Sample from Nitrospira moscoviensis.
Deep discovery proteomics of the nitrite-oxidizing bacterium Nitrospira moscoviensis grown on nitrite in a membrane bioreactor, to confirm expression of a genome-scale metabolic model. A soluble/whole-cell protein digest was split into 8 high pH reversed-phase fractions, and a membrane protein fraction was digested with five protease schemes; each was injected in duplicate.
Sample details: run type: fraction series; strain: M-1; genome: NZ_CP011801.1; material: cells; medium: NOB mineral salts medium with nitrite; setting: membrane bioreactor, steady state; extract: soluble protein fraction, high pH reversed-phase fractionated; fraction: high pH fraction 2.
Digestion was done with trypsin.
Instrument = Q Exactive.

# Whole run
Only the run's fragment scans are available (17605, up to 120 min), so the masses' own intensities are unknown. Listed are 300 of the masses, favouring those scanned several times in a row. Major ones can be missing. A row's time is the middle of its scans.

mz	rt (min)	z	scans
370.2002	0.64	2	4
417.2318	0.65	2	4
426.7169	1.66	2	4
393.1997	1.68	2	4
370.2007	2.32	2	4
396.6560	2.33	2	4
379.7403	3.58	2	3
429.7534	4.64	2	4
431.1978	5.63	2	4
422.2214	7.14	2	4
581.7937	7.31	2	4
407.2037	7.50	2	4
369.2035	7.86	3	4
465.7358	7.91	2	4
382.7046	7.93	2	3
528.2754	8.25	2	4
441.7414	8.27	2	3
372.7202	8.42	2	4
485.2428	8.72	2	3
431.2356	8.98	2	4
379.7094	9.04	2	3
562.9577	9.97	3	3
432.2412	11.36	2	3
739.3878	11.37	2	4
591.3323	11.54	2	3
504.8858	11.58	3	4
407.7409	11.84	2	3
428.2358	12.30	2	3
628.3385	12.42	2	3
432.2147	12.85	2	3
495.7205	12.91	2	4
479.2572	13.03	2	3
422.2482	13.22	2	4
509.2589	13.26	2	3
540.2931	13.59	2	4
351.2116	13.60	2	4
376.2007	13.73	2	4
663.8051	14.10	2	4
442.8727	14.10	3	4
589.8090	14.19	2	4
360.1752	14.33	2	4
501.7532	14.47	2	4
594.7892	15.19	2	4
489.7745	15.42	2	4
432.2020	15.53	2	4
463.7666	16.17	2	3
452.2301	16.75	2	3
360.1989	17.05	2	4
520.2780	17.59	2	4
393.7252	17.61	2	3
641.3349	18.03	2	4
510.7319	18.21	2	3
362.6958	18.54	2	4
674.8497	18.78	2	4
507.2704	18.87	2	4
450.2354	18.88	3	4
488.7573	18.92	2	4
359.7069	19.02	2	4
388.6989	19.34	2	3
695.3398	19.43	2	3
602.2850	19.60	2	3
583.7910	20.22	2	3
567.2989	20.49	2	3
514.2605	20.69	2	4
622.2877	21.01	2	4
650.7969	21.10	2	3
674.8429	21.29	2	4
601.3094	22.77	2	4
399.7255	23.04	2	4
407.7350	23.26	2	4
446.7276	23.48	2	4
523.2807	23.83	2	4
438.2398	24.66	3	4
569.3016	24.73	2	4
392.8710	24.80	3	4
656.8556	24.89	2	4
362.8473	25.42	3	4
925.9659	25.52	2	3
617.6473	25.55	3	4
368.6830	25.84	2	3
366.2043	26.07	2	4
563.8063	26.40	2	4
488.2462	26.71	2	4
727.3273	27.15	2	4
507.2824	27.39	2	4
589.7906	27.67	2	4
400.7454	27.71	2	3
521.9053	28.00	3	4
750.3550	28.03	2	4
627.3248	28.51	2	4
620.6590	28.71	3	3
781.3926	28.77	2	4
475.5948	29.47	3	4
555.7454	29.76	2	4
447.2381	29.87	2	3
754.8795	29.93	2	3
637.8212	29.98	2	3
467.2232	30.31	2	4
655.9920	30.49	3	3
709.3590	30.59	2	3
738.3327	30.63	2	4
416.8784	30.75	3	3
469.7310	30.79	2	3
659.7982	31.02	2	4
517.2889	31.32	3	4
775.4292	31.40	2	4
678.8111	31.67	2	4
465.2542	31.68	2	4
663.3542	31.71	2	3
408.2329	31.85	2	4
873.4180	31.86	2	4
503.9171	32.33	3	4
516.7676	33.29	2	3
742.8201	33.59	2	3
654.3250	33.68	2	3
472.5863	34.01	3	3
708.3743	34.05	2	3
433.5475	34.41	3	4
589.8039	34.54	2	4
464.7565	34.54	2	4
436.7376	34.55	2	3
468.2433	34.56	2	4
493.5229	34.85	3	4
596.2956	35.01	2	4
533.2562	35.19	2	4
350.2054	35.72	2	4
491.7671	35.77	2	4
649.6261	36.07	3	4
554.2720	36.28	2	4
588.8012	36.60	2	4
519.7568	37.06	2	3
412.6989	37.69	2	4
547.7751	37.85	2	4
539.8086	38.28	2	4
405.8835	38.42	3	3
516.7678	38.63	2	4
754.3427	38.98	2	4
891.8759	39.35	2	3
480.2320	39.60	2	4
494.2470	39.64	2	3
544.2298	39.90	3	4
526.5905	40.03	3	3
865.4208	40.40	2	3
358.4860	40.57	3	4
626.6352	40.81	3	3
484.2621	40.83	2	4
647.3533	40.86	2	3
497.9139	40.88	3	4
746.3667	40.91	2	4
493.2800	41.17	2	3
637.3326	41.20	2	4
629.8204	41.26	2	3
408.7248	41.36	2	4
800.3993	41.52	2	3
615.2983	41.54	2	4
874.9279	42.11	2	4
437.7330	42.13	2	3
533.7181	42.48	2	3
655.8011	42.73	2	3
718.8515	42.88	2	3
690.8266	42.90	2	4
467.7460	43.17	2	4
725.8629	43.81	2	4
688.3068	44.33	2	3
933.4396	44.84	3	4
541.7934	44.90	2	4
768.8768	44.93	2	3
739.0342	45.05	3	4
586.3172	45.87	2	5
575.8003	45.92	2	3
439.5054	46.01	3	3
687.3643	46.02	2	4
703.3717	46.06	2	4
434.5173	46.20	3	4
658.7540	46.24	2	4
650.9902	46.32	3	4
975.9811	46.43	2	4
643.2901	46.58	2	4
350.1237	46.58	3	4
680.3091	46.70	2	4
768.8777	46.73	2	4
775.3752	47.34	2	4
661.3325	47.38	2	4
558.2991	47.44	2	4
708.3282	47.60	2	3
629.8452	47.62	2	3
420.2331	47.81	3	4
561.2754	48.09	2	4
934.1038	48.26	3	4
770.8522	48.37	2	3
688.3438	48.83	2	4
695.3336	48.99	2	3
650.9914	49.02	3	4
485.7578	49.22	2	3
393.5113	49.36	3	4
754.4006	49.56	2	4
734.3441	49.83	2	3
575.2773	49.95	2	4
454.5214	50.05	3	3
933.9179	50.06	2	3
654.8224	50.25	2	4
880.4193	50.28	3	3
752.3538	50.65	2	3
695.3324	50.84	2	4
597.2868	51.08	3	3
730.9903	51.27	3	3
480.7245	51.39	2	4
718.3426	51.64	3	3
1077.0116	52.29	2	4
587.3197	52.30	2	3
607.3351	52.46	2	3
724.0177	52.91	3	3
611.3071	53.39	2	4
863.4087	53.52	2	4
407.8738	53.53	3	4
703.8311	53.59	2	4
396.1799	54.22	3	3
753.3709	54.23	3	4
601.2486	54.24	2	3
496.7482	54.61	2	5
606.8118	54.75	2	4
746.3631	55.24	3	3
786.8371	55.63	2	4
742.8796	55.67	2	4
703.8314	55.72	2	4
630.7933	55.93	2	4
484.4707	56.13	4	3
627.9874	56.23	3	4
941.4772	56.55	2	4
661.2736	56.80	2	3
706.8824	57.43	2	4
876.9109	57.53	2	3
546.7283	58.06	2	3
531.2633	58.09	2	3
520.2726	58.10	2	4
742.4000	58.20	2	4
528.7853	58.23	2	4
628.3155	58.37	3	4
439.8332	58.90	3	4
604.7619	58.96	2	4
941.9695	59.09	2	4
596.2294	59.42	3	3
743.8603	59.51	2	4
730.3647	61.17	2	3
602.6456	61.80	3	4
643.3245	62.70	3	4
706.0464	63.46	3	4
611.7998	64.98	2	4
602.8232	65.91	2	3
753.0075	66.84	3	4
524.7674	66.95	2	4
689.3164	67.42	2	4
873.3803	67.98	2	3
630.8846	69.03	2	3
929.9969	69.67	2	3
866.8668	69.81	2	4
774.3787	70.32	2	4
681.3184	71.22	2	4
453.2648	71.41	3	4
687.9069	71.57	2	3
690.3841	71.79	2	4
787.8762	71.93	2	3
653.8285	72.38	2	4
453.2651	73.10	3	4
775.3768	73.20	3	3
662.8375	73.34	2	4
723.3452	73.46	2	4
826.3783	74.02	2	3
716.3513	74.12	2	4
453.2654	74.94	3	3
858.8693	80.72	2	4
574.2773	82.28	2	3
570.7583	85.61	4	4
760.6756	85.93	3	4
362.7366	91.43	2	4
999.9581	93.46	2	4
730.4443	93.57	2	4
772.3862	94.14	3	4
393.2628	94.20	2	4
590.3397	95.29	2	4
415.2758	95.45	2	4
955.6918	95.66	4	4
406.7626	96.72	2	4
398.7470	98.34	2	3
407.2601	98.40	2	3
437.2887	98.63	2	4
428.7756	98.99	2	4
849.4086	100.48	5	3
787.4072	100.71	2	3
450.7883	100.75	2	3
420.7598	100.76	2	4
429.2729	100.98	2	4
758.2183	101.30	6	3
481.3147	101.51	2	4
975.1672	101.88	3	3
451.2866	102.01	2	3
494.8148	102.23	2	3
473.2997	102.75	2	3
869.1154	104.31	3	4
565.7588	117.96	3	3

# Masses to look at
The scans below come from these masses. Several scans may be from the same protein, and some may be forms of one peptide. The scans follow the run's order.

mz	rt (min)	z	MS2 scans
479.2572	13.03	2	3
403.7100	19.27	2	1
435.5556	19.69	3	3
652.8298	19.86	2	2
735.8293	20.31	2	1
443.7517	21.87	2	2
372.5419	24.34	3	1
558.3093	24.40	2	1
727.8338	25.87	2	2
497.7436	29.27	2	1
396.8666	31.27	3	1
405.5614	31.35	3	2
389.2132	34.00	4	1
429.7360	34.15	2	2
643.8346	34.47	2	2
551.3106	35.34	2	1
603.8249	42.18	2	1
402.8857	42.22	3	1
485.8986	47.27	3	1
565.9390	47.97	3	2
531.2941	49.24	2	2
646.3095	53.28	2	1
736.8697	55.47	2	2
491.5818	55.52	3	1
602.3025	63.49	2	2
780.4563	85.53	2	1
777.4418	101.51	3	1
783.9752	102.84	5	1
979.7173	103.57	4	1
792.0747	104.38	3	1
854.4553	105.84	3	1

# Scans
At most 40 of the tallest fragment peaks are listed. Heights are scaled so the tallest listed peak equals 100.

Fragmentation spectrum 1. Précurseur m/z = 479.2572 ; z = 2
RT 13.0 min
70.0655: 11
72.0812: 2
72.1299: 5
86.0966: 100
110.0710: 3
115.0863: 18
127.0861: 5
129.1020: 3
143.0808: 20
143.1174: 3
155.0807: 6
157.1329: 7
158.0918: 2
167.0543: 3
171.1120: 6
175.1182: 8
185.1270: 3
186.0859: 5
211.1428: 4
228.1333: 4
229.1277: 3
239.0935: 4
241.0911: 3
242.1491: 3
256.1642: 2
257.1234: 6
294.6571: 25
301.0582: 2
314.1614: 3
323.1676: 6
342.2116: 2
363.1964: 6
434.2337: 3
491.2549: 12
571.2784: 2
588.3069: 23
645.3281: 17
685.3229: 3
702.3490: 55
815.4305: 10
Match: AALGGPGASTR (prob. 99%)
Annotation:
ion	m/z
P immonium	70.0655
L/I immonium	86.0966
a2	115.0863
internal GP-CO	127.0861
b2	143.0808
internal LG-CO	143.1174
internal GP	155.0807
internal AL-CO	157.1329
y1-NH3	158.0918
internal LG	171.1120
y1	175.1182
internal AL	185.1270
internal LGG	228.1333
internal ALG	242.1491
b3	256.1642
y6(2+)	294.6571
y7-H2O(2+)	314.1614
y7(2+)	323.1676
y3	363.1964
y4	434.2337
y5	491.2549
y6-NH3	571.2784
y6	588.3069
y7	645.3281
y8-NH3	685.3229
y8	702.3490
y9	815.4305

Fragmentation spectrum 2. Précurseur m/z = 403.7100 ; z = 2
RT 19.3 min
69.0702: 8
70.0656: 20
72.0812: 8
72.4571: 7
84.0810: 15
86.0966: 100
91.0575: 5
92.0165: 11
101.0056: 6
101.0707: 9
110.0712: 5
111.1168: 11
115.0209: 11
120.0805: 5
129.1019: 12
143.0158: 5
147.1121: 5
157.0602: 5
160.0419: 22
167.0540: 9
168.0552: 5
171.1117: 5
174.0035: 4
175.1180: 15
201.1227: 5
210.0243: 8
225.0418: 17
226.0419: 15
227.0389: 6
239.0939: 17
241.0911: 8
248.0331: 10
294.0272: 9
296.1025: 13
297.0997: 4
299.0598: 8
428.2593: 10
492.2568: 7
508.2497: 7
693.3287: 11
Match: IGQFGER (prob. 95%)
Annotation:
ion	m/z
L/I immonium	86.0966
Q immonium	101.0707
F immonium	120.0805
b2	171.1117
y1	175.1180
y4	508.2497
y6	693.3287

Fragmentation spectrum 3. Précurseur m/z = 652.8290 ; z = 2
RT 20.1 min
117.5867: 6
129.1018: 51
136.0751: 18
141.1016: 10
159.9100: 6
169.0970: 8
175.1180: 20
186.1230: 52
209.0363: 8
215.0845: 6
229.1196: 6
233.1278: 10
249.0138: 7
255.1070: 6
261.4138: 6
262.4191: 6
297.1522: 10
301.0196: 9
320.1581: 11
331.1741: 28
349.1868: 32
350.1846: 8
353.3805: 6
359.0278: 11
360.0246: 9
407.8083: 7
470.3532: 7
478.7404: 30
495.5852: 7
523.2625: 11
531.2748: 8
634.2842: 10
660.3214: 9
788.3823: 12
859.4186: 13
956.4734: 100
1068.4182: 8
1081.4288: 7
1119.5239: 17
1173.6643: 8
Match: GKYPAQEEINR (prob. 99%)
Annotation:
ion	m/z
Y immonium	136.0751
b2-NH3	169.0970
y1	175.1180
b2	186.1230
internal PAQ	297.1522
b3-H2O	331.1741
b3	349.1868
y8(2+)	478.7404
y4	531.2748
y5	660.3214
y6	788.3823
y7	859.4186
y8	956.4734
y9	1119.5239

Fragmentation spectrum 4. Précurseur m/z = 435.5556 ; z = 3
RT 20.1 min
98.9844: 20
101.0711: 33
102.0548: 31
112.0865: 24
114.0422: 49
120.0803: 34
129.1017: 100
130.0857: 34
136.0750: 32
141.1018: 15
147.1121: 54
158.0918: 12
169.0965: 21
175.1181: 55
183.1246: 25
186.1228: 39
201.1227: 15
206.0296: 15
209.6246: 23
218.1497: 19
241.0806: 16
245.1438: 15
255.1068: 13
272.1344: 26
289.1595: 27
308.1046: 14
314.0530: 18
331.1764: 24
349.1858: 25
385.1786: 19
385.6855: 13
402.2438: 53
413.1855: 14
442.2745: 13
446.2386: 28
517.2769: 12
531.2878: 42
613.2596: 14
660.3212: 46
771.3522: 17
The same neutral mass as scan 3, at another charge and at about the same time. The peaks in common include scan 3's b2, b3, y1, y4 and y5.
Match: GKYPAQEEINR (prob. 99%)
Annotation:
ion	m/z
Q immonium	101.0711
E immonium	102.0548
R-NH3 immonium	112.0865
Y immonium	136.0750
y1-NH3	158.0918
b2-NH3	169.0965
y1	175.1181
b2	186.1228
y2-NH3	272.1344
y2	289.1595
b3-H2O	331.1764
b3	349.1858
y3	402.2438
b4	446.2386
b5	517.2769
y4	531.2878
y5	660.3212
y6-NH3	771.3522

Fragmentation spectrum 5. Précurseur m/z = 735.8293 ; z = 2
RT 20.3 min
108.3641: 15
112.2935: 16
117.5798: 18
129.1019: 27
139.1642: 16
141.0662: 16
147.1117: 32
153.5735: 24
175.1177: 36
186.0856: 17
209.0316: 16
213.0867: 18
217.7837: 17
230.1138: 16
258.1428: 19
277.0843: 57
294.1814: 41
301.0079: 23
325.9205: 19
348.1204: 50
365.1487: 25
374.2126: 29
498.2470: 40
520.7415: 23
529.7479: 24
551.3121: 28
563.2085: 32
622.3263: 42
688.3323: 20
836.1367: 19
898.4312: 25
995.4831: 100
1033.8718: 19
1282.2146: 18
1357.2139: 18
Match: M(+15.99)EAQPPQSPDQAR (prob. 98%)
Annotation:
ion	m/z
y1	175.1177
b2-CH4SO	213.0867
b2	277.0843
b3	348.1204
y3	374.2126
y9(2+)	498.2470
y8	898.4312
y9	995.4831

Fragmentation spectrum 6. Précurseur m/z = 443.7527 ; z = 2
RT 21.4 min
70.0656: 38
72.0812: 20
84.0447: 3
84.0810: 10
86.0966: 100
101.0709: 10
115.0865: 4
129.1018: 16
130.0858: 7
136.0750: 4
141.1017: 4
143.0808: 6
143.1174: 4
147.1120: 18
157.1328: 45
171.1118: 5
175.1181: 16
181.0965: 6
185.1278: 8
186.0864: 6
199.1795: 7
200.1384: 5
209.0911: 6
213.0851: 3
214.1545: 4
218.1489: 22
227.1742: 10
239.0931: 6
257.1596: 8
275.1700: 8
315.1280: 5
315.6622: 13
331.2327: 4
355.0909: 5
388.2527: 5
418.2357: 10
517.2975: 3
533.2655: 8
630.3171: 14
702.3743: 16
Match: ALGQELGAK (prob. 90%)
Annotation:
ion	m/z
E-H2O immonium	84.0447
K-NH3 immonium	84.0810
L/I immonium	86.0966
Q immonium	101.0709
y1-H2O	129.1018
y1-NH3	130.0858
internal LG-CO	143.1174
y1	147.1120
a2	157.1328
internal LG	171.1118
b2	185.1278
internal GQ	186.0864
y2-H2O	200.1384
a3	214.1545
y2	218.1489
y3-H2O	257.1596
y3	275.1700
internal GQE	315.1280
y4	388.2527
y5	517.2975
y7	702.3743

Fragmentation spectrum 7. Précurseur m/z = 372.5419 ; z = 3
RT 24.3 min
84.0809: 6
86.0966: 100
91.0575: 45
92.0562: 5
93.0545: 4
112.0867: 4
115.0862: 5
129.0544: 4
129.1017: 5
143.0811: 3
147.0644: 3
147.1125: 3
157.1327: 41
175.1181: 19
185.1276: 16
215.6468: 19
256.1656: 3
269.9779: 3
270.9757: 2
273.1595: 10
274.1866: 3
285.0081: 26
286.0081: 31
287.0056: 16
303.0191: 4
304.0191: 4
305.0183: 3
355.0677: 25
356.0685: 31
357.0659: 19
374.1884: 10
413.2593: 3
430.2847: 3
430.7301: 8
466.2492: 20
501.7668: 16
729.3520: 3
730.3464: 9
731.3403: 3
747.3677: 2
Match: LAAISDDVRR (prob. 99%)
Annotation:
ion	m/z
L/I immonium	86.0966
R-NH3 immonium	112.0867
internal AA-CO	115.0862
internal AA	143.0811
a2	157.1327
y1	175.1181
b2	185.1276
y3(2+)	215.6468
b3	256.1656
y4(2+)	273.1595
y6(2+)	374.1884
y3-NH3	413.2593
y3	430.2847
y7(2+)	430.7301
y8(2+)	466.2492
y9(2+)	501.7668
y6-H2O	729.3520
y6-NH3	730.3464
y6	747.3677

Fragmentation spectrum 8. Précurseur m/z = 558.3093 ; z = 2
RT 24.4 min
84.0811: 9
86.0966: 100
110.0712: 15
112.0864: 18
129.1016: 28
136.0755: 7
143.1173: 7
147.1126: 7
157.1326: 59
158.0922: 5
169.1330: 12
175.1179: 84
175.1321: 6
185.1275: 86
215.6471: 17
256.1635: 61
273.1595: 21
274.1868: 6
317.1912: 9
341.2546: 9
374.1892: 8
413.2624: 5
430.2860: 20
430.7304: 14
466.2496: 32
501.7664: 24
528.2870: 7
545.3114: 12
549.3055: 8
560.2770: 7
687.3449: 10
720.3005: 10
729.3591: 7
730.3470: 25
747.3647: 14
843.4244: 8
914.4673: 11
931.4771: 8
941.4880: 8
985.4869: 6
Same neutral mass as scan 7, at another charge and at about the same time. Recurring here: scan 7's b3, y1, y3, y6, y6(2+), y7(2+), y8(2+) and y9(2+).
Match: LAAISDDVRR (prob. 99%)
Annotation:
ion	m/z
L/I immonium	86.0966
R-NH3 immonium	112.0864
a2	157.1326
y1-NH3	158.0922
y1	175.1179
b2	185.1275
b3	256.1635
y6(2+)	374.1892
y3-NH3	413.2624
y3	430.2860
y7(2+)	430.7304
y8(2+)	466.2496
y9(2+)	501.7664
y4-NH3	528.2870
y4	545.3114
prec-H2O(2+)	549.3055
y6-H2O	729.3591
y6-NH3	730.3470
y6	747.3647
y7-NH3	843.4244
y8-NH3	914.4673

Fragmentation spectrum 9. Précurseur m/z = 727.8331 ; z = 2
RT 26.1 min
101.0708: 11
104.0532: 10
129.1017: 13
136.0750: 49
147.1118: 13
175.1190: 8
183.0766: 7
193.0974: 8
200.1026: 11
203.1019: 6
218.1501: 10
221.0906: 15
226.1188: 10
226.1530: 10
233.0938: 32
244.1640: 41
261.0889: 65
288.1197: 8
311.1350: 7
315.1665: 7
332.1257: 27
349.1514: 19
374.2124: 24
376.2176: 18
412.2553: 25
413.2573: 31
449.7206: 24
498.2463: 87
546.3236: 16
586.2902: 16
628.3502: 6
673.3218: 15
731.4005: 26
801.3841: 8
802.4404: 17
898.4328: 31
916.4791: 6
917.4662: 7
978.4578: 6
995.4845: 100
Relative to scan 5, this peptide measures about 15.99 Da lighter. The peaks in common include scan 5's y1, y3, y8, y9 and y9(2+). Shifted by that mass: that scan's b2 to 261.0889, b3 to 332.1257.
Match: MEAQPPQSPDQAR (prob. 99%)
Annotation:
ion	m/z
Q immonium	101.0708
M immonium	104.0532
y1	175.1190
internal AQ	200.1026
internal QP	226.1188
a2	233.0938
b2	261.0889
b3	332.1257
y3	374.2124
y8(2+)	449.7206
y9(2+)	498.2463
y5	586.2902
y6	673.3218
y7	801.3841
y8	898.4328
y9-NH3	978.4578
y9	995.4845

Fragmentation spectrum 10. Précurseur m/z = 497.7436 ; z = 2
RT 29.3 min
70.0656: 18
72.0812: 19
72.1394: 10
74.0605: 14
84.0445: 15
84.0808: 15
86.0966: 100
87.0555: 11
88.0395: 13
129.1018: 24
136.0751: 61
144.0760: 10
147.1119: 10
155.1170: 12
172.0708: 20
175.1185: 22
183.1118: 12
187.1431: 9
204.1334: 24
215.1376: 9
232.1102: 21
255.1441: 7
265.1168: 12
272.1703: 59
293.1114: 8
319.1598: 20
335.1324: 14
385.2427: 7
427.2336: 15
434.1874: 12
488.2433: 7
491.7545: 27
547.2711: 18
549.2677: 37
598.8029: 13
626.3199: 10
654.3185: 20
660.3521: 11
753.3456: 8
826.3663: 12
Match: YELTPTDR (prob. 90%)
Annotation:
ion	m/z
P immonium	70.0656
T immonium	74.0605
E-H2O immonium	84.0445
L/I immonium	86.0966
D immonium	88.0395
Y immonium	136.0751
y1	175.1185
a2	265.1168
b2	293.1114
y4	488.2433

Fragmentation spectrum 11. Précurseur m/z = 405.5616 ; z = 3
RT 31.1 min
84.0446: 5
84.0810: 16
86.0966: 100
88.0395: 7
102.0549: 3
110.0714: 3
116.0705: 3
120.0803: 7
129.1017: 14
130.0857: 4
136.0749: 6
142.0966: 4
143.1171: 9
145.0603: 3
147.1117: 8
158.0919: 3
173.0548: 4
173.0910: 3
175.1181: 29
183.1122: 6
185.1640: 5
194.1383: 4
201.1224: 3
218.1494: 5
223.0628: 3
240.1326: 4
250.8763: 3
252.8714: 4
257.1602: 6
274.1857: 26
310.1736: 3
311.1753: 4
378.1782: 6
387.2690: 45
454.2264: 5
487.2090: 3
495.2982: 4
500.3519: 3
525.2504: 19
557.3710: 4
Match: EVKDADGLIVR (prob. 99%)
Annotation:
ion	m/z
E-H2O immonium	84.0446
K-NH3 immonium	84.0810
L/I immonium	86.0966
D immonium	88.0395
a1	102.0549
internal DG-CO	145.0603
y1-NH3	158.0919
internal DG	173.0548
y1	175.1181
y3(2+)	194.1383
a2	201.1224
y2-NH3	257.1602
y2	274.1857
y3	387.2690
b4-H2O	454.2264
y4	500.3519
y5	557.3710

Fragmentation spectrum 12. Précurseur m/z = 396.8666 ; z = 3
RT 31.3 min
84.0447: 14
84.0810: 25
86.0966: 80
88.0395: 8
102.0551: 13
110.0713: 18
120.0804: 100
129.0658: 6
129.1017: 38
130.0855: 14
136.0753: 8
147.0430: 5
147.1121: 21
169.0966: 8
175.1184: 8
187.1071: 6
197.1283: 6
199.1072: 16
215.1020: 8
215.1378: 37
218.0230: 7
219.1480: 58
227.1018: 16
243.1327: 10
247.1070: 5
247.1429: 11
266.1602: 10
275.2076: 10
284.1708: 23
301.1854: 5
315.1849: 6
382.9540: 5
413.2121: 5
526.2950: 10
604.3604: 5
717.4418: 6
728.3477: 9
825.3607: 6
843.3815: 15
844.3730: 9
Match: VFVDSDLEHK (prob. 99%)
Annotation:
ion	m/z
E-H2O immonium	84.0447
K-NH3 immonium	84.0810
L/I immonium	86.0966
D immonium	88.0395
E immonium	102.0551
H immonium	110.0713
F immonium	120.0804
y1-H2O	129.1017
y1-NH3	130.0855
y1	147.1121
internal VD-CO	187.1071
internal VD	215.1020
internal LE-CO	215.1378
a2	219.1480
internal LE	243.1327
b2	247.1429
y2-H2O	266.1602
y2	284.1708
y3	413.2121
y4	526.2950
y6	728.3477
y7	843.3815

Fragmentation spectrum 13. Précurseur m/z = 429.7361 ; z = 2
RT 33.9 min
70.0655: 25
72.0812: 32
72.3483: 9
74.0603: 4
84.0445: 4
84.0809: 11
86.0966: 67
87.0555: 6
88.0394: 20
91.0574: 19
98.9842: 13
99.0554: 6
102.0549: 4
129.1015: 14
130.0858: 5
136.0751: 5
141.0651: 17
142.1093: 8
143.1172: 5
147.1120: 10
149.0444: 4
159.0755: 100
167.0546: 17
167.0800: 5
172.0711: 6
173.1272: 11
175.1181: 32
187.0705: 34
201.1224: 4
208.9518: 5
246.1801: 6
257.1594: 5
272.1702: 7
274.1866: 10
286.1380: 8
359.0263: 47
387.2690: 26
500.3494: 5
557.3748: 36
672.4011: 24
Compared with scan 11, this peptide measures about 356.21 Da lighter. The peaks in common include that scan's y1, y2, y3, y4 and y5.
Match: DADGLIVR (prob. 99%)
Annotation:
ion	m/z
V immonium	72.0812
L/I immonium	86.0966
a1	88.0394
a2	159.0755
y1	175.1181
b2	187.0705
y2-NH3	257.1594
y2	274.1866
internal DGL	286.1380
y3	387.2690
y4	500.3494
y5	557.3748
y6	672.4011

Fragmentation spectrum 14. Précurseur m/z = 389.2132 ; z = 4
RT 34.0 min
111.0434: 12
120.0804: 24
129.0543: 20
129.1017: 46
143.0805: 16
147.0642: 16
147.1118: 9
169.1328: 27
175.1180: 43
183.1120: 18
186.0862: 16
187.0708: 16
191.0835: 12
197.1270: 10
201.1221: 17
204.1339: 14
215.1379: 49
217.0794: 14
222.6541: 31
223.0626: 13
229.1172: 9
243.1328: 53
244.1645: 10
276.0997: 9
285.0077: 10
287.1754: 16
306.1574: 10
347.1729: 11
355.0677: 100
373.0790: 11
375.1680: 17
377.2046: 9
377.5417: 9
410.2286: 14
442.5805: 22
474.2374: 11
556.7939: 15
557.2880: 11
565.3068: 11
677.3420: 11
Match: LDPVIGRDDEIRR (prob. 99%)
Annotation:
ion	m/z
y1	175.1180
a2	201.1221
y3(2+)	222.6541
b2	229.1172
y4(2+)	287.1754
y9(3+)	377.2046
y9(3+) M+1	377.5417
y10(3+)	410.2286
y11(3+)	442.5805
y9-NH3(2+)	556.7939
y9(2+)	565.3068

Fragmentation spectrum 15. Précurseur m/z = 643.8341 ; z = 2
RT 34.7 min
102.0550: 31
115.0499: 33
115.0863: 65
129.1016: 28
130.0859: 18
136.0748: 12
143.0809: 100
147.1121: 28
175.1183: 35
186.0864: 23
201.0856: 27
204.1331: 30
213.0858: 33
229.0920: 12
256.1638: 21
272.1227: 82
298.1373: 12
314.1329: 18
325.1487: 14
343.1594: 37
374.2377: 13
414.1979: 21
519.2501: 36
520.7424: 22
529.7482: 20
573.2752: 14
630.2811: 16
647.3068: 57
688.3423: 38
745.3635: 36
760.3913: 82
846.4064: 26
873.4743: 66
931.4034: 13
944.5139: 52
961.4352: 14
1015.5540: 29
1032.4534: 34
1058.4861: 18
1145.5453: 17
Match: AAEAALLQSQER (prob. 99%)
Annotation:
ion	m/z
E immonium	102.0550
a2	115.0863
b2	143.0809
y1	175.1183
internal AE	201.0856
internal AAL	256.1638
b3	272.1227
b4-H2O	325.1487
b4	343.1594
b5	414.1979
y4	519.2501
y5-NH3	630.2811
y5	647.3068
y6	760.3913
y7	873.4743
y8	944.5139
y9	1015.5540

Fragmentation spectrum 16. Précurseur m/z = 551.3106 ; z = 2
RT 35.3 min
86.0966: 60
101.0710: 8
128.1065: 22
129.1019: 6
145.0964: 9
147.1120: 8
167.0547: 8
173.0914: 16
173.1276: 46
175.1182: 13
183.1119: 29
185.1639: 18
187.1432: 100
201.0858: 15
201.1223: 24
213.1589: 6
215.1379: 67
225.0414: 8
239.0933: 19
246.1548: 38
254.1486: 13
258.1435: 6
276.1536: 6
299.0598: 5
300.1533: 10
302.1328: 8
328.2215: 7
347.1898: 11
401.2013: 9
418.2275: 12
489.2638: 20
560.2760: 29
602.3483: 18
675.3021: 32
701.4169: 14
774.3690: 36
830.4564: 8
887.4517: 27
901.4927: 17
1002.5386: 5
Match: VTAEVIAAAEK (prob. 99%)
Annotation:
ion	m/z
L/I immonium	86.0966
y1-H2O	129.1019
y1	147.1120
a2	173.1276
b2-H2O	183.1119
b2	201.1223
b3-H2O	254.1486
y2-H2O	258.1435
y2	276.1536
internal AEV	300.1533
internal TAE	302.1328
y3	347.1898
b4	401.2013
y4	418.2275
y5	489.2638
y6	602.3483
y7	701.4169
y8	830.4564
y9	901.4927
y10	1002.5386
Probable second peptide in the scan: TLIVDAQDAR [z=2] - y1 175.1182, b2 215.1379, y2 246.1548, b3 328.2215, y5 560.2760, y6 675.3021, y7 774.3690, y8 887.4517

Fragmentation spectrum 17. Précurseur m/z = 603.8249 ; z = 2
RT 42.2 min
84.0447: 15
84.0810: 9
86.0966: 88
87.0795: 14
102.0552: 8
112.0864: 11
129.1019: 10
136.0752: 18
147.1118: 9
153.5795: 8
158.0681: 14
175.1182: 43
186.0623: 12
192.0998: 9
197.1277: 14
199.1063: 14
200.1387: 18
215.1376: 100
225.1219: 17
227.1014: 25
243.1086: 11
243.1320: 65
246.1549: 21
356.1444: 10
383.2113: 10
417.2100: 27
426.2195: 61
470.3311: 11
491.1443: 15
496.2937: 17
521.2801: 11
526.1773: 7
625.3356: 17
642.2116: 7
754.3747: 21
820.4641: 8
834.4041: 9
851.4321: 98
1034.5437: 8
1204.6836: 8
Match: ELLPEELHAR (prob. 99%)
Annotation:
ion	m/z
E-H2O immonium	84.0447
L/I immonium	86.0966
a1	102.0552
R-NH3 immonium	112.0864
y1	175.1182
internal PE-CO	199.1063
a2	215.1376
b2-H2O	225.1219
internal PE	227.1014
b2	243.1320
y2	246.1549
internal PEE	356.1444
y3	383.2113
y7-H2O(2+)	417.2100
y7(2+)	426.2195
y4	496.2937
y5	625.3356
y6	754.3747
y7-NH3	834.4041
y7	851.4321

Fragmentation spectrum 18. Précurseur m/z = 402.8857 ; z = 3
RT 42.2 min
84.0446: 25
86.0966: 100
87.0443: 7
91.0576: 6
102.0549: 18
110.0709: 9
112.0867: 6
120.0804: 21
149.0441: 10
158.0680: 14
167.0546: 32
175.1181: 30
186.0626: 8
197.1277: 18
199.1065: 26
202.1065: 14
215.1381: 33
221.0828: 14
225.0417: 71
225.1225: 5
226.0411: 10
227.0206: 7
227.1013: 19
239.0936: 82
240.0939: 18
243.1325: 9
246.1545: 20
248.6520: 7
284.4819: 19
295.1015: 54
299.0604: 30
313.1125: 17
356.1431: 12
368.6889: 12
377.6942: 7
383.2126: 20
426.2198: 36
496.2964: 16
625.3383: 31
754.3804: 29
The same neutral mass as scan 17, in a different charge state and at about the same time. Shared peaks include scan 17's b2, y1, y2, y3, y4, y5, y6 and y7(2+).
Match: ELLPEELHAR (prob. 99%)
Annotation:
ion	m/z
E-H2O immonium	84.0446
L/I immonium	86.0966
a1	102.0549
H immonium	110.0709
R-NH3 immonium	112.0867
y1	175.1181
internal PE-CO	199.1065
a2	215.1381
b2-H2O	225.1225
internal PE	227.1013
b2	243.1325
y2	246.1545
y4(2+)	248.6520
y7(3+)	284.4819
internal PEE	356.1431
y6-H2O(2+)	368.6889
y6(2+)	377.6942
y3	383.2126
y7(2+)	426.2198
y4	496.2964
y5	625.3383
y6	754.3804

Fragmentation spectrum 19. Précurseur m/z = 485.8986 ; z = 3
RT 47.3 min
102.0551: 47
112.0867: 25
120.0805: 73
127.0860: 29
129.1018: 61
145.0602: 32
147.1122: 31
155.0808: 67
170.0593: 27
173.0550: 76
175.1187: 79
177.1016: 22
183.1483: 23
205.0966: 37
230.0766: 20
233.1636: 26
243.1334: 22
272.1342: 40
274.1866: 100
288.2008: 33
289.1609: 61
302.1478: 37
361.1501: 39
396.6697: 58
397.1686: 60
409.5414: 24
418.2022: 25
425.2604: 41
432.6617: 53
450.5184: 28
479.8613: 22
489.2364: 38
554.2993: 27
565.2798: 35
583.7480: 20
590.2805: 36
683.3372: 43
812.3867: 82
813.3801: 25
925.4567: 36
Match: DGGPGFIEEEHLR (prob. 99%)
Annotation:
ion	m/z
E immonium	102.0551
R-NH3 immonium	112.0867
F immonium	120.0805
a2	145.0602
b2	173.0550
y1	175.1187
b3	230.0766
y2	288.2008
internal PGF	302.1478
y10(3+)	409.5414
y3	425.2604
y4	554.2993
y9(2+)	565.2798
y5	683.3372
y6	812.3867
y7	925.4567

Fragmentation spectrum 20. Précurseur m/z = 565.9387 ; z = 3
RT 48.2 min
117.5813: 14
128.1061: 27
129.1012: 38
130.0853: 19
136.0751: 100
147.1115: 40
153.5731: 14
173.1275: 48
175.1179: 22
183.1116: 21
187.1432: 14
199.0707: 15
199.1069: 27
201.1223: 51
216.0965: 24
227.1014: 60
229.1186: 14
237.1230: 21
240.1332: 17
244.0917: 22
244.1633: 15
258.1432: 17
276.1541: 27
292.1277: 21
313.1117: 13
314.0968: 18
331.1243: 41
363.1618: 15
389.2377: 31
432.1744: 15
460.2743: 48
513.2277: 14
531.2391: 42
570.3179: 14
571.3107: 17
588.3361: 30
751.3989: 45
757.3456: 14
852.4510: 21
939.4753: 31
Match: VTSQDPESTYQALEK (prob. 99%)
Annotation:
ion	m/z
y1-H2O	129.1012
y1-NH3	130.0853
Y immonium	136.0751
y1	147.1115
a2	173.1275
b2-H2O	183.1116
internal PE-CO	199.1069
b2	201.1223
internal SQ	216.0965
internal PE	227.1014
internal QD	244.0917
y2-H2O	258.1432
y2	276.1541
internal YQ	292.1277
internal SQD-H2O	313.1117
internal SQD	331.1243
y3	389.2377
internal TSQD	432.1744
y4	460.2743
b5-H2O	513.2277
b5	531.2391
y5-H2O	570.3179
y5-NH3	571.3107
y5	588.3361
y6	751.3989
y7	852.4510
y8	939.4753

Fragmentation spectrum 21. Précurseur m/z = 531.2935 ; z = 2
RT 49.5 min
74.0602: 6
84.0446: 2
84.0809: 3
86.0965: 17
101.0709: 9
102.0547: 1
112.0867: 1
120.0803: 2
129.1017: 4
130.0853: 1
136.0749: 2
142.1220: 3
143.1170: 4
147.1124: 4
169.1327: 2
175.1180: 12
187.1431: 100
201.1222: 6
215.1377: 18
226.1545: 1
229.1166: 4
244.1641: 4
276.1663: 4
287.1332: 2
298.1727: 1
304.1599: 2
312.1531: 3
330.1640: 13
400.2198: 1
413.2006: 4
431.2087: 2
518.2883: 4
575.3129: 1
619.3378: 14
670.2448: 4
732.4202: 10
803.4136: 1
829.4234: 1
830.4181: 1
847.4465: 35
Match: TIDITTIER (prob. 99%)
Annotation:
ion	m/z
a1	74.0602
E-H2O immonium	84.0446
L/I immonium	86.0965
E immonium	102.0547
R-NH3 immonium	112.0867
y1	175.1180
a2	187.1431
internal ID-CO	201.1222
b2	215.1377
internal ID	229.1166
y2-NH3	287.1332
y2	304.1599
b3-H2O	312.1531
b3	330.1640
y3-NH3	400.2198
internal DITT	431.2087
y4	518.2883
y5	619.3378
y6	732.4202
y7-NH3	830.4181
y7	847.4465

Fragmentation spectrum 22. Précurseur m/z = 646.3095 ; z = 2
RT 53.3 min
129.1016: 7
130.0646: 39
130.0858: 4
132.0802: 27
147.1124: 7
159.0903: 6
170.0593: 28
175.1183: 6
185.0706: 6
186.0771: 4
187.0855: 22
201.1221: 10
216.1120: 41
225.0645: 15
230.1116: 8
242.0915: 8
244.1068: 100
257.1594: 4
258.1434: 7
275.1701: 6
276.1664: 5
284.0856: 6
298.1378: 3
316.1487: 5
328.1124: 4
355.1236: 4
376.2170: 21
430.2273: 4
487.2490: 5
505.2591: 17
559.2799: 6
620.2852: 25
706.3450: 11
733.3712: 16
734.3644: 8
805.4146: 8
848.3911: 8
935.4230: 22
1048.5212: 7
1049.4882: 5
Match: GWISDIN(+0.98)ETQK (prob. 98%)
Annotation:
ion	m/z
y1-H2O	129.1016
y1-NH3	130.0858
y1	147.1124
W immonium	159.0903
internal IS	201.1221
a2	216.1120
internal TQ	230.1116
b2	244.1068
y2-H2O	257.1594
y2-NH3	258.1434
y2	275.1701
internal ISD-H2O	298.1378
internal ISD	316.1487
y3	376.2170
y4-H2O	487.2490
y4	505.2591
y5	620.2852
y6	733.3712
y7	848.3911
y8	935.4230

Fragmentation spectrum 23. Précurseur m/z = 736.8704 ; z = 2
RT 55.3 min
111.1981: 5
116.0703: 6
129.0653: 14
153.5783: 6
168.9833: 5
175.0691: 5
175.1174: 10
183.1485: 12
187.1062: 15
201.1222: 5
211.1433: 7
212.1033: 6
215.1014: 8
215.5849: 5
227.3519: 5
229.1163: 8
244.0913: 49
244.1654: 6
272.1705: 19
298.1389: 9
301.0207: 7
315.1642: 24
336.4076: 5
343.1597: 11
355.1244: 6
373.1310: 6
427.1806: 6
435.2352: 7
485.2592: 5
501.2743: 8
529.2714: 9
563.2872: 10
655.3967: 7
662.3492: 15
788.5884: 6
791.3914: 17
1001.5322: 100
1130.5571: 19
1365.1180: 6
Match: GADVEPIEVQYPR (prob. 99%)
Annotation:
ion	m/z
b2	129.0653
y1	175.1174
internal PI-CO	183.1485
internal DV-CO	187.1062
internal VE-CO	201.1222
internal PI	211.1433
internal DV	215.1014
internal VE	229.1163
b3	244.0913
y2	272.1705
a4	315.1642
b4	343.1597
y3	435.2352
y8(2+)	501.2743
y4	563.2872
y5	662.3492
y6	791.3914
y8	1001.5322
y9	1130.5571

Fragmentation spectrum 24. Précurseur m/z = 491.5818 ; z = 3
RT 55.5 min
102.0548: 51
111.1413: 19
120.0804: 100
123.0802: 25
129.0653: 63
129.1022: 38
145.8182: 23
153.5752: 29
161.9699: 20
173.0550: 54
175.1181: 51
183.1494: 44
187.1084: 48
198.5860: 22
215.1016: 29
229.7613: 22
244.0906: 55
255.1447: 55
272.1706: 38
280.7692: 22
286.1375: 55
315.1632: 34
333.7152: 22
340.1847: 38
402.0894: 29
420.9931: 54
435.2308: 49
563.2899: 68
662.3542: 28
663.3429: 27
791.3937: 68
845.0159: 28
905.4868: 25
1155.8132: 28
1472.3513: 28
The same neutral mass as scan 23, in a different charge state and at about the same time. Shared peaks include that scan's b2, b3, y1, y2, y3, y4, y5 and y6.
Match: GADVEPIEVQYPR (prob. 99%)
Annotation:
ion	m/z
E immonium	102.0548
b2	129.0653
y1	175.1181
b3	244.0906
y2-NH3	255.1447
y2	272.1706
internal ADV	286.1375
internal EPI	340.1847
y3	435.2308
y4	563.2899
y5	662.3542
y6	791.3937

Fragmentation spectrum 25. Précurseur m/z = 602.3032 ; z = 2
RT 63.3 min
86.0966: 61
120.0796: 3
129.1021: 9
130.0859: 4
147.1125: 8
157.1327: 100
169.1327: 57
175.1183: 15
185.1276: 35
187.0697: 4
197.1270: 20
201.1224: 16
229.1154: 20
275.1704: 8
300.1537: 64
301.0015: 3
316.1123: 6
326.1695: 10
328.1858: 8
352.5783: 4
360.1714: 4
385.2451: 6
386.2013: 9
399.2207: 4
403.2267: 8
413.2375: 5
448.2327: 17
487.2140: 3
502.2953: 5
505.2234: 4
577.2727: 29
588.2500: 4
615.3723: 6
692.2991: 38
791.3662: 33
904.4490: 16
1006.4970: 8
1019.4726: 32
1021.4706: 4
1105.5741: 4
Match: AIDLVDEAMAR (prob. 99%)
Annotation:
ion	m/z
L/I immonium	86.0966
a2	157.1327
y1	175.1183
b2	185.1276
internal ID-CO	201.1224
internal ID	229.1154
b3	300.1537
internal DEA	316.1123
internal DLV	328.1858
y3-NH3	360.1714
a4	385.2451
b4	413.2375
y4	448.2327
y5	577.2727
y6	692.2991
y7	791.3662
y8	904.4490
y9	1019.4726

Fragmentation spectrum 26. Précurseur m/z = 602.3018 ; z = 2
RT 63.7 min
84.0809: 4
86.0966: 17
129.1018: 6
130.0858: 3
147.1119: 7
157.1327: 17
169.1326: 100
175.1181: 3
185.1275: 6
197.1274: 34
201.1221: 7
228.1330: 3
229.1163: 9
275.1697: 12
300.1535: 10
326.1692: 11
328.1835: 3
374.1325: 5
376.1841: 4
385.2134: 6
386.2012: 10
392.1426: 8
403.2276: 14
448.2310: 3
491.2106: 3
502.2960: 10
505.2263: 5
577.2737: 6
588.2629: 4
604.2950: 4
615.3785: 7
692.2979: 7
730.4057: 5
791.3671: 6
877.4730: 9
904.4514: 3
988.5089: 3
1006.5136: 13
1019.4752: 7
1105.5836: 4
Same precursor as scan 25 and at about the same time. Shared peaks include that scan's b3, y1, y4, y5, y6, y7, y8 and y9.
Match: AIDLVDEAMAR (prob. 99%)
Annotation:
ion	m/z
L/I immonium	86.0966
a2	157.1327
y1	175.1181
b2	185.1275
b3	300.1535
internal DLV	328.1835
y4	448.2310
y5	577.2737
y6	692.2979
y7	791.3671
y8	904.4514
y9	1019.4752

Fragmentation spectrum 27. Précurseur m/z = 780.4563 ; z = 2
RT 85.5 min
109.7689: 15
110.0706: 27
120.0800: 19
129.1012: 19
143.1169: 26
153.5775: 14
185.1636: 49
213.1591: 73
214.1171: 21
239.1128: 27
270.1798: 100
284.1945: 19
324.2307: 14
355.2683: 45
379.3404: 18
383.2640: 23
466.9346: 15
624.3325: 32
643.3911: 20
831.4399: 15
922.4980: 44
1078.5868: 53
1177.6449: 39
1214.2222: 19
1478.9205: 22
Match: VLGIVGVGQIGGYLSK (prob. 90%)
Annotation:
ion	m/z
y1-H2O	129.1012
a2	185.1636
b2	213.1591
internal GVG	214.1171
b3	270.1798
internal LGI	284.1945
a4	355.2683
b4	383.2640
y6	624.3325
y9	922.4980
y11	1078.5868
y12	1177.6449

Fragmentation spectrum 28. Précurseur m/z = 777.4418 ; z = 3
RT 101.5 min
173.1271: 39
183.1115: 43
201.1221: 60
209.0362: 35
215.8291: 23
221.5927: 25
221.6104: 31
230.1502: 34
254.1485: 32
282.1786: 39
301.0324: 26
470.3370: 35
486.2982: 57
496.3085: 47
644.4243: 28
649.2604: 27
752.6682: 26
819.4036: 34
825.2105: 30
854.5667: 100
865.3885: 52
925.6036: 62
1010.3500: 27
Match: VTVEYSGEVAGLTVAPLTIAVLK (prob. 60%)
Annotation:
ion	m/z
a2	173.1271
b2-H2O	183.1115
b2	201.1221
b3-H2O	282.1786
internal PLTIA	496.3085
y6	644.4243
y8	854.5667
b8	865.3885
y9	925.6036

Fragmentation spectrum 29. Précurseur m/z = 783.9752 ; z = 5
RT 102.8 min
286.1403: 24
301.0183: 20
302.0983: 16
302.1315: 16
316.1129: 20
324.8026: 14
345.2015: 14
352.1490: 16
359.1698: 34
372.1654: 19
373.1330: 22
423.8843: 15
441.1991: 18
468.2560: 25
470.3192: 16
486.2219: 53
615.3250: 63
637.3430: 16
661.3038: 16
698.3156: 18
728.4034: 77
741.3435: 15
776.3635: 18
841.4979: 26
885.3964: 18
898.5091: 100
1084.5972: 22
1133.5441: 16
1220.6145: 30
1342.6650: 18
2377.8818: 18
Match: LGDEAPNFTAETTEGTINFHEWLGNSWGILFSHPK (prob. 90%)
Annotation:
ion	m/z
b3	286.1403
internal GDE	302.0983
internal DEA	316.1129
internal PNF	359.1698
internal FSH	372.1654
internal GDEA	373.1330
y4	468.2560
b5	486.2219
y5	615.3250
y6	728.4034
y7	841.4979
y8	898.5091
y9	1084.5972
y21(2+)	1220.6145
y12	1342.6650

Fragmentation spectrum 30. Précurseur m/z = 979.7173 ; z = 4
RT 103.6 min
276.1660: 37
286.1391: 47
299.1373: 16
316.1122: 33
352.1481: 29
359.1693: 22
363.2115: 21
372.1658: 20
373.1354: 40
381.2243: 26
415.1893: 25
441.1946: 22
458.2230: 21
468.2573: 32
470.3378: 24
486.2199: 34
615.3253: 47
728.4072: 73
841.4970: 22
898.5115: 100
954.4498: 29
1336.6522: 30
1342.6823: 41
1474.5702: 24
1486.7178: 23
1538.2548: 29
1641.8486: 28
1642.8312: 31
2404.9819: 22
The same neutral mass as scan 29, at another charge. Recurring here: scan 29's b3, b5, y4, y5, y6, y7, y8 and y12.
Match: LGDEAPNFTAETTEGTINFHEWLGNSWGILFSHPK (prob. 90%)
Annotation:
ion	m/z
b3	286.1391
internal DEA	316.1122
internal PNF	359.1693
y3-H2O	363.2115
internal FSH	372.1658
internal GDEA	373.1354
y3	381.2243
a5	458.2230
y4	468.2573
b5	486.2199
y5	615.3253
y6	728.4072
y7	841.4970
y8	898.5115
y12	1342.6823
y14	1641.8486

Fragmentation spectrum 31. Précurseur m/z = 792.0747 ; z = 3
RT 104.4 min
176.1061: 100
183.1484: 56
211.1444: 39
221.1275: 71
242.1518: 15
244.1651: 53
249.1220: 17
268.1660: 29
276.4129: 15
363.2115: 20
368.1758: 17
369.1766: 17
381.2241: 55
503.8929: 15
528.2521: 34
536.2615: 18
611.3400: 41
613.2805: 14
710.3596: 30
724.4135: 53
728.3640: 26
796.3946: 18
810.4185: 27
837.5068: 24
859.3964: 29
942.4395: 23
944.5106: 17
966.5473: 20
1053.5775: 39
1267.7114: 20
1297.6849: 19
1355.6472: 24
Match: FTPLGMETVMTLSEILMVHPK (prob. 90%)
Annotation:
ion	m/z
internal PL-CO	183.1484
internal PL	211.1444
a2	221.1275
y2	244.1651
b2	249.1220
internal PLG	268.1660
y3-H2O	363.2115
internal MVH	368.1758
y3	381.2241
internal PLGME	528.2521
y5	611.3400
y6	724.4135
y7	837.5068
b8-H2O	859.3964
y8	966.5473
y9	1053.5775
y11	1267.7114

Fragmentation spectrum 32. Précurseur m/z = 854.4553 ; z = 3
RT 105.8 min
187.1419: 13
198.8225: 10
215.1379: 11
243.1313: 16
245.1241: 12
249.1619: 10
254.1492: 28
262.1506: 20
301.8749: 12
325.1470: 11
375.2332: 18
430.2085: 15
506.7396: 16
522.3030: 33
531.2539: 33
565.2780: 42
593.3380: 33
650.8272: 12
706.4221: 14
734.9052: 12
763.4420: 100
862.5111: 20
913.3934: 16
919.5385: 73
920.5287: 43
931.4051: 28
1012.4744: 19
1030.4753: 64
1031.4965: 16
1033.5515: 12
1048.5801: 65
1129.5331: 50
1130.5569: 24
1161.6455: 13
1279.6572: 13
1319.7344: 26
Match: TPFGQPSDTVVLGTLEGVGIAFLSR (prob. 99%)
Annotation:
ion	m/z
internal TL-CO	187.1419
internal TL	215.1379
internal LE	243.1313
y2-NH3	245.1241
y2	262.1506
y3	375.2332
internal PFGQ	430.2085
y4	522.3030
b5	531.2539
y5	593.3380
y6	706.4221
y7	763.4420
y8	862.5111
b9-H2O	913.3934
y9	919.5385
b9	931.4051
b10-H2O	1012.4744
b10	1030.4753
y10	1048.5801
b11	1129.5331
y11	1161.6455
y13	1319.7344

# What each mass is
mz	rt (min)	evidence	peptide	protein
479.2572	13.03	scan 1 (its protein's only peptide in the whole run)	AALGGPGASTR	lpxB (rests on one peptide)
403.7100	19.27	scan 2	IGQFGER	histidine kinase (A0A0K2GHM6)
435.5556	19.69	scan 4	GKYPAQEEINR	hemD
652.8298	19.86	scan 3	GKYPAQEEINR	hemD
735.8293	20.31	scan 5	M(+15.99)EAQPPQSPDQAR	Oxygen sensor histidine kinase NreB (A0A0K2GHM4)
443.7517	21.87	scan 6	ALGQELGAK	pheT
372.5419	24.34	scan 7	LAAISDDVRR	Oxygen sensor histidine kinase NreB (A0A0K2GHM4)
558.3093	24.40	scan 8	LAAISDDVRR	Oxygen sensor histidine kinase NreB (A0A0K2GHM4)
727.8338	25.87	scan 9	MEAQPPQSPDQAR	Oxygen sensor histidine kinase NreB (A0A0K2GHM4)
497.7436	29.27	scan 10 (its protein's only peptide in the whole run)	YELTPTDR	Uncharacterized protein (A0A0K2GCR6) (rests on one peptide)
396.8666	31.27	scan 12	VFVDSDLEHK	histidine kinase (A0A0K2GHM6)
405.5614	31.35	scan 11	EVKDADGLIVR	serA
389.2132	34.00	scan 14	LDPVIGRDDEIRR	clpB
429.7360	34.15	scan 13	DADGLIVR	serA
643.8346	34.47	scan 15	AAEAALLQSQER	histidine kinase (A0A0K2GHM6)
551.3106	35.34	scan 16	VTAEVIAAAEK	serA
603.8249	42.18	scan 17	ELLPEELHAR	hemD
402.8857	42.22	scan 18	ELLPEELHAR	hemD
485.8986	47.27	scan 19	DGGPGFIEEEHLR	histidine kinase (A0A0K2GHM6)
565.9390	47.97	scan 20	VTSQDPESTYQALEK	clpB
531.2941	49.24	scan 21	TIDITTIER	pheT
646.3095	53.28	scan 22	GWISDIN(+0.98)ETQK	bcp3
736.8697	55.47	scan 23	GADVEPIEVQYPR	pheT
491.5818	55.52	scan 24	GADVEPIEVQYPR	pheT
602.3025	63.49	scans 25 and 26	AIDLVDEAMAR	clpB
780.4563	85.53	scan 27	VLGIVGVGQIGGYLSK	serA
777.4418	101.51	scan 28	VTVEYSGEVAGLTVAPLTIAVLK (uncertain)	serA, if the peptide is right
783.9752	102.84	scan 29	LGDEAPNFTAETTEGTINFHEWLGNSWGILFSHPK	bcp3
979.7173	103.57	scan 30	LGDEAPNFTAETTEGTINFHEWLGNSWGILFSHPK	bcp3
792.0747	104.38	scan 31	FTPLGMETVMTLSEILMVHPK	pheT
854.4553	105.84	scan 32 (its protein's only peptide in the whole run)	TPFGQPSDTVVLGTLEGVGIAFLSR	mtnP (rests on one peptide)

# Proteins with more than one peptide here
- Scans 2, 12, 15 and 19: 4 peptides of histidine kinase (NITMOv2_4074, A0A0K2GHM6). These scans cover residues 222-231, 249-261, 344-355 and 633-639 of its 1034 residues.
- Scans 3, 4, 17 and 18: 2 peptides of uroporphyrinogen-III C-methyltransferase (hemD, A0A0K2GBE6). These scans cover residues 66-76 and 398-407 of its 521 residues.
- Scans 5, 7, 8 and 9: 2 peptides of Oxygen sensor histidine kinase NreB (NITMOv2_4037, A0A0K2GHM4). These scans cover residues 318-330 and 340-349 of its 504 residues.
- Scans 6, 21, 23, 24 and 31: 4 peptides of phenylalanine--tRNA ligase (pheT, A0A0K2G731). These scans cover residues 170-190, 263-275 and 294-311 of its 571 residues.
- Scans 11, 13, 16 and 27: 4 peptides of D-3-phosphoglycerate dehydrogenase (serA, A0A0K2GHQ9). These scans cover residues 42-52, 57-67 and 145-160 of its 531 residues. Scan 28 may belong here too.
- Scans 14, 20, 25 and 26: 3 peptides of Chaperone protein ClpB (clpB, A0A0K2GCG7). These scans cover residues 148-162, 176-188 and 389-399 of its 865 residues.
- Scans 22, 29 and 30: 2 peptides of Peroxiredoxin (bcp3, A0A0K2GCR5). These scans cover residues 5-39 and 79-89 of its 211 residues.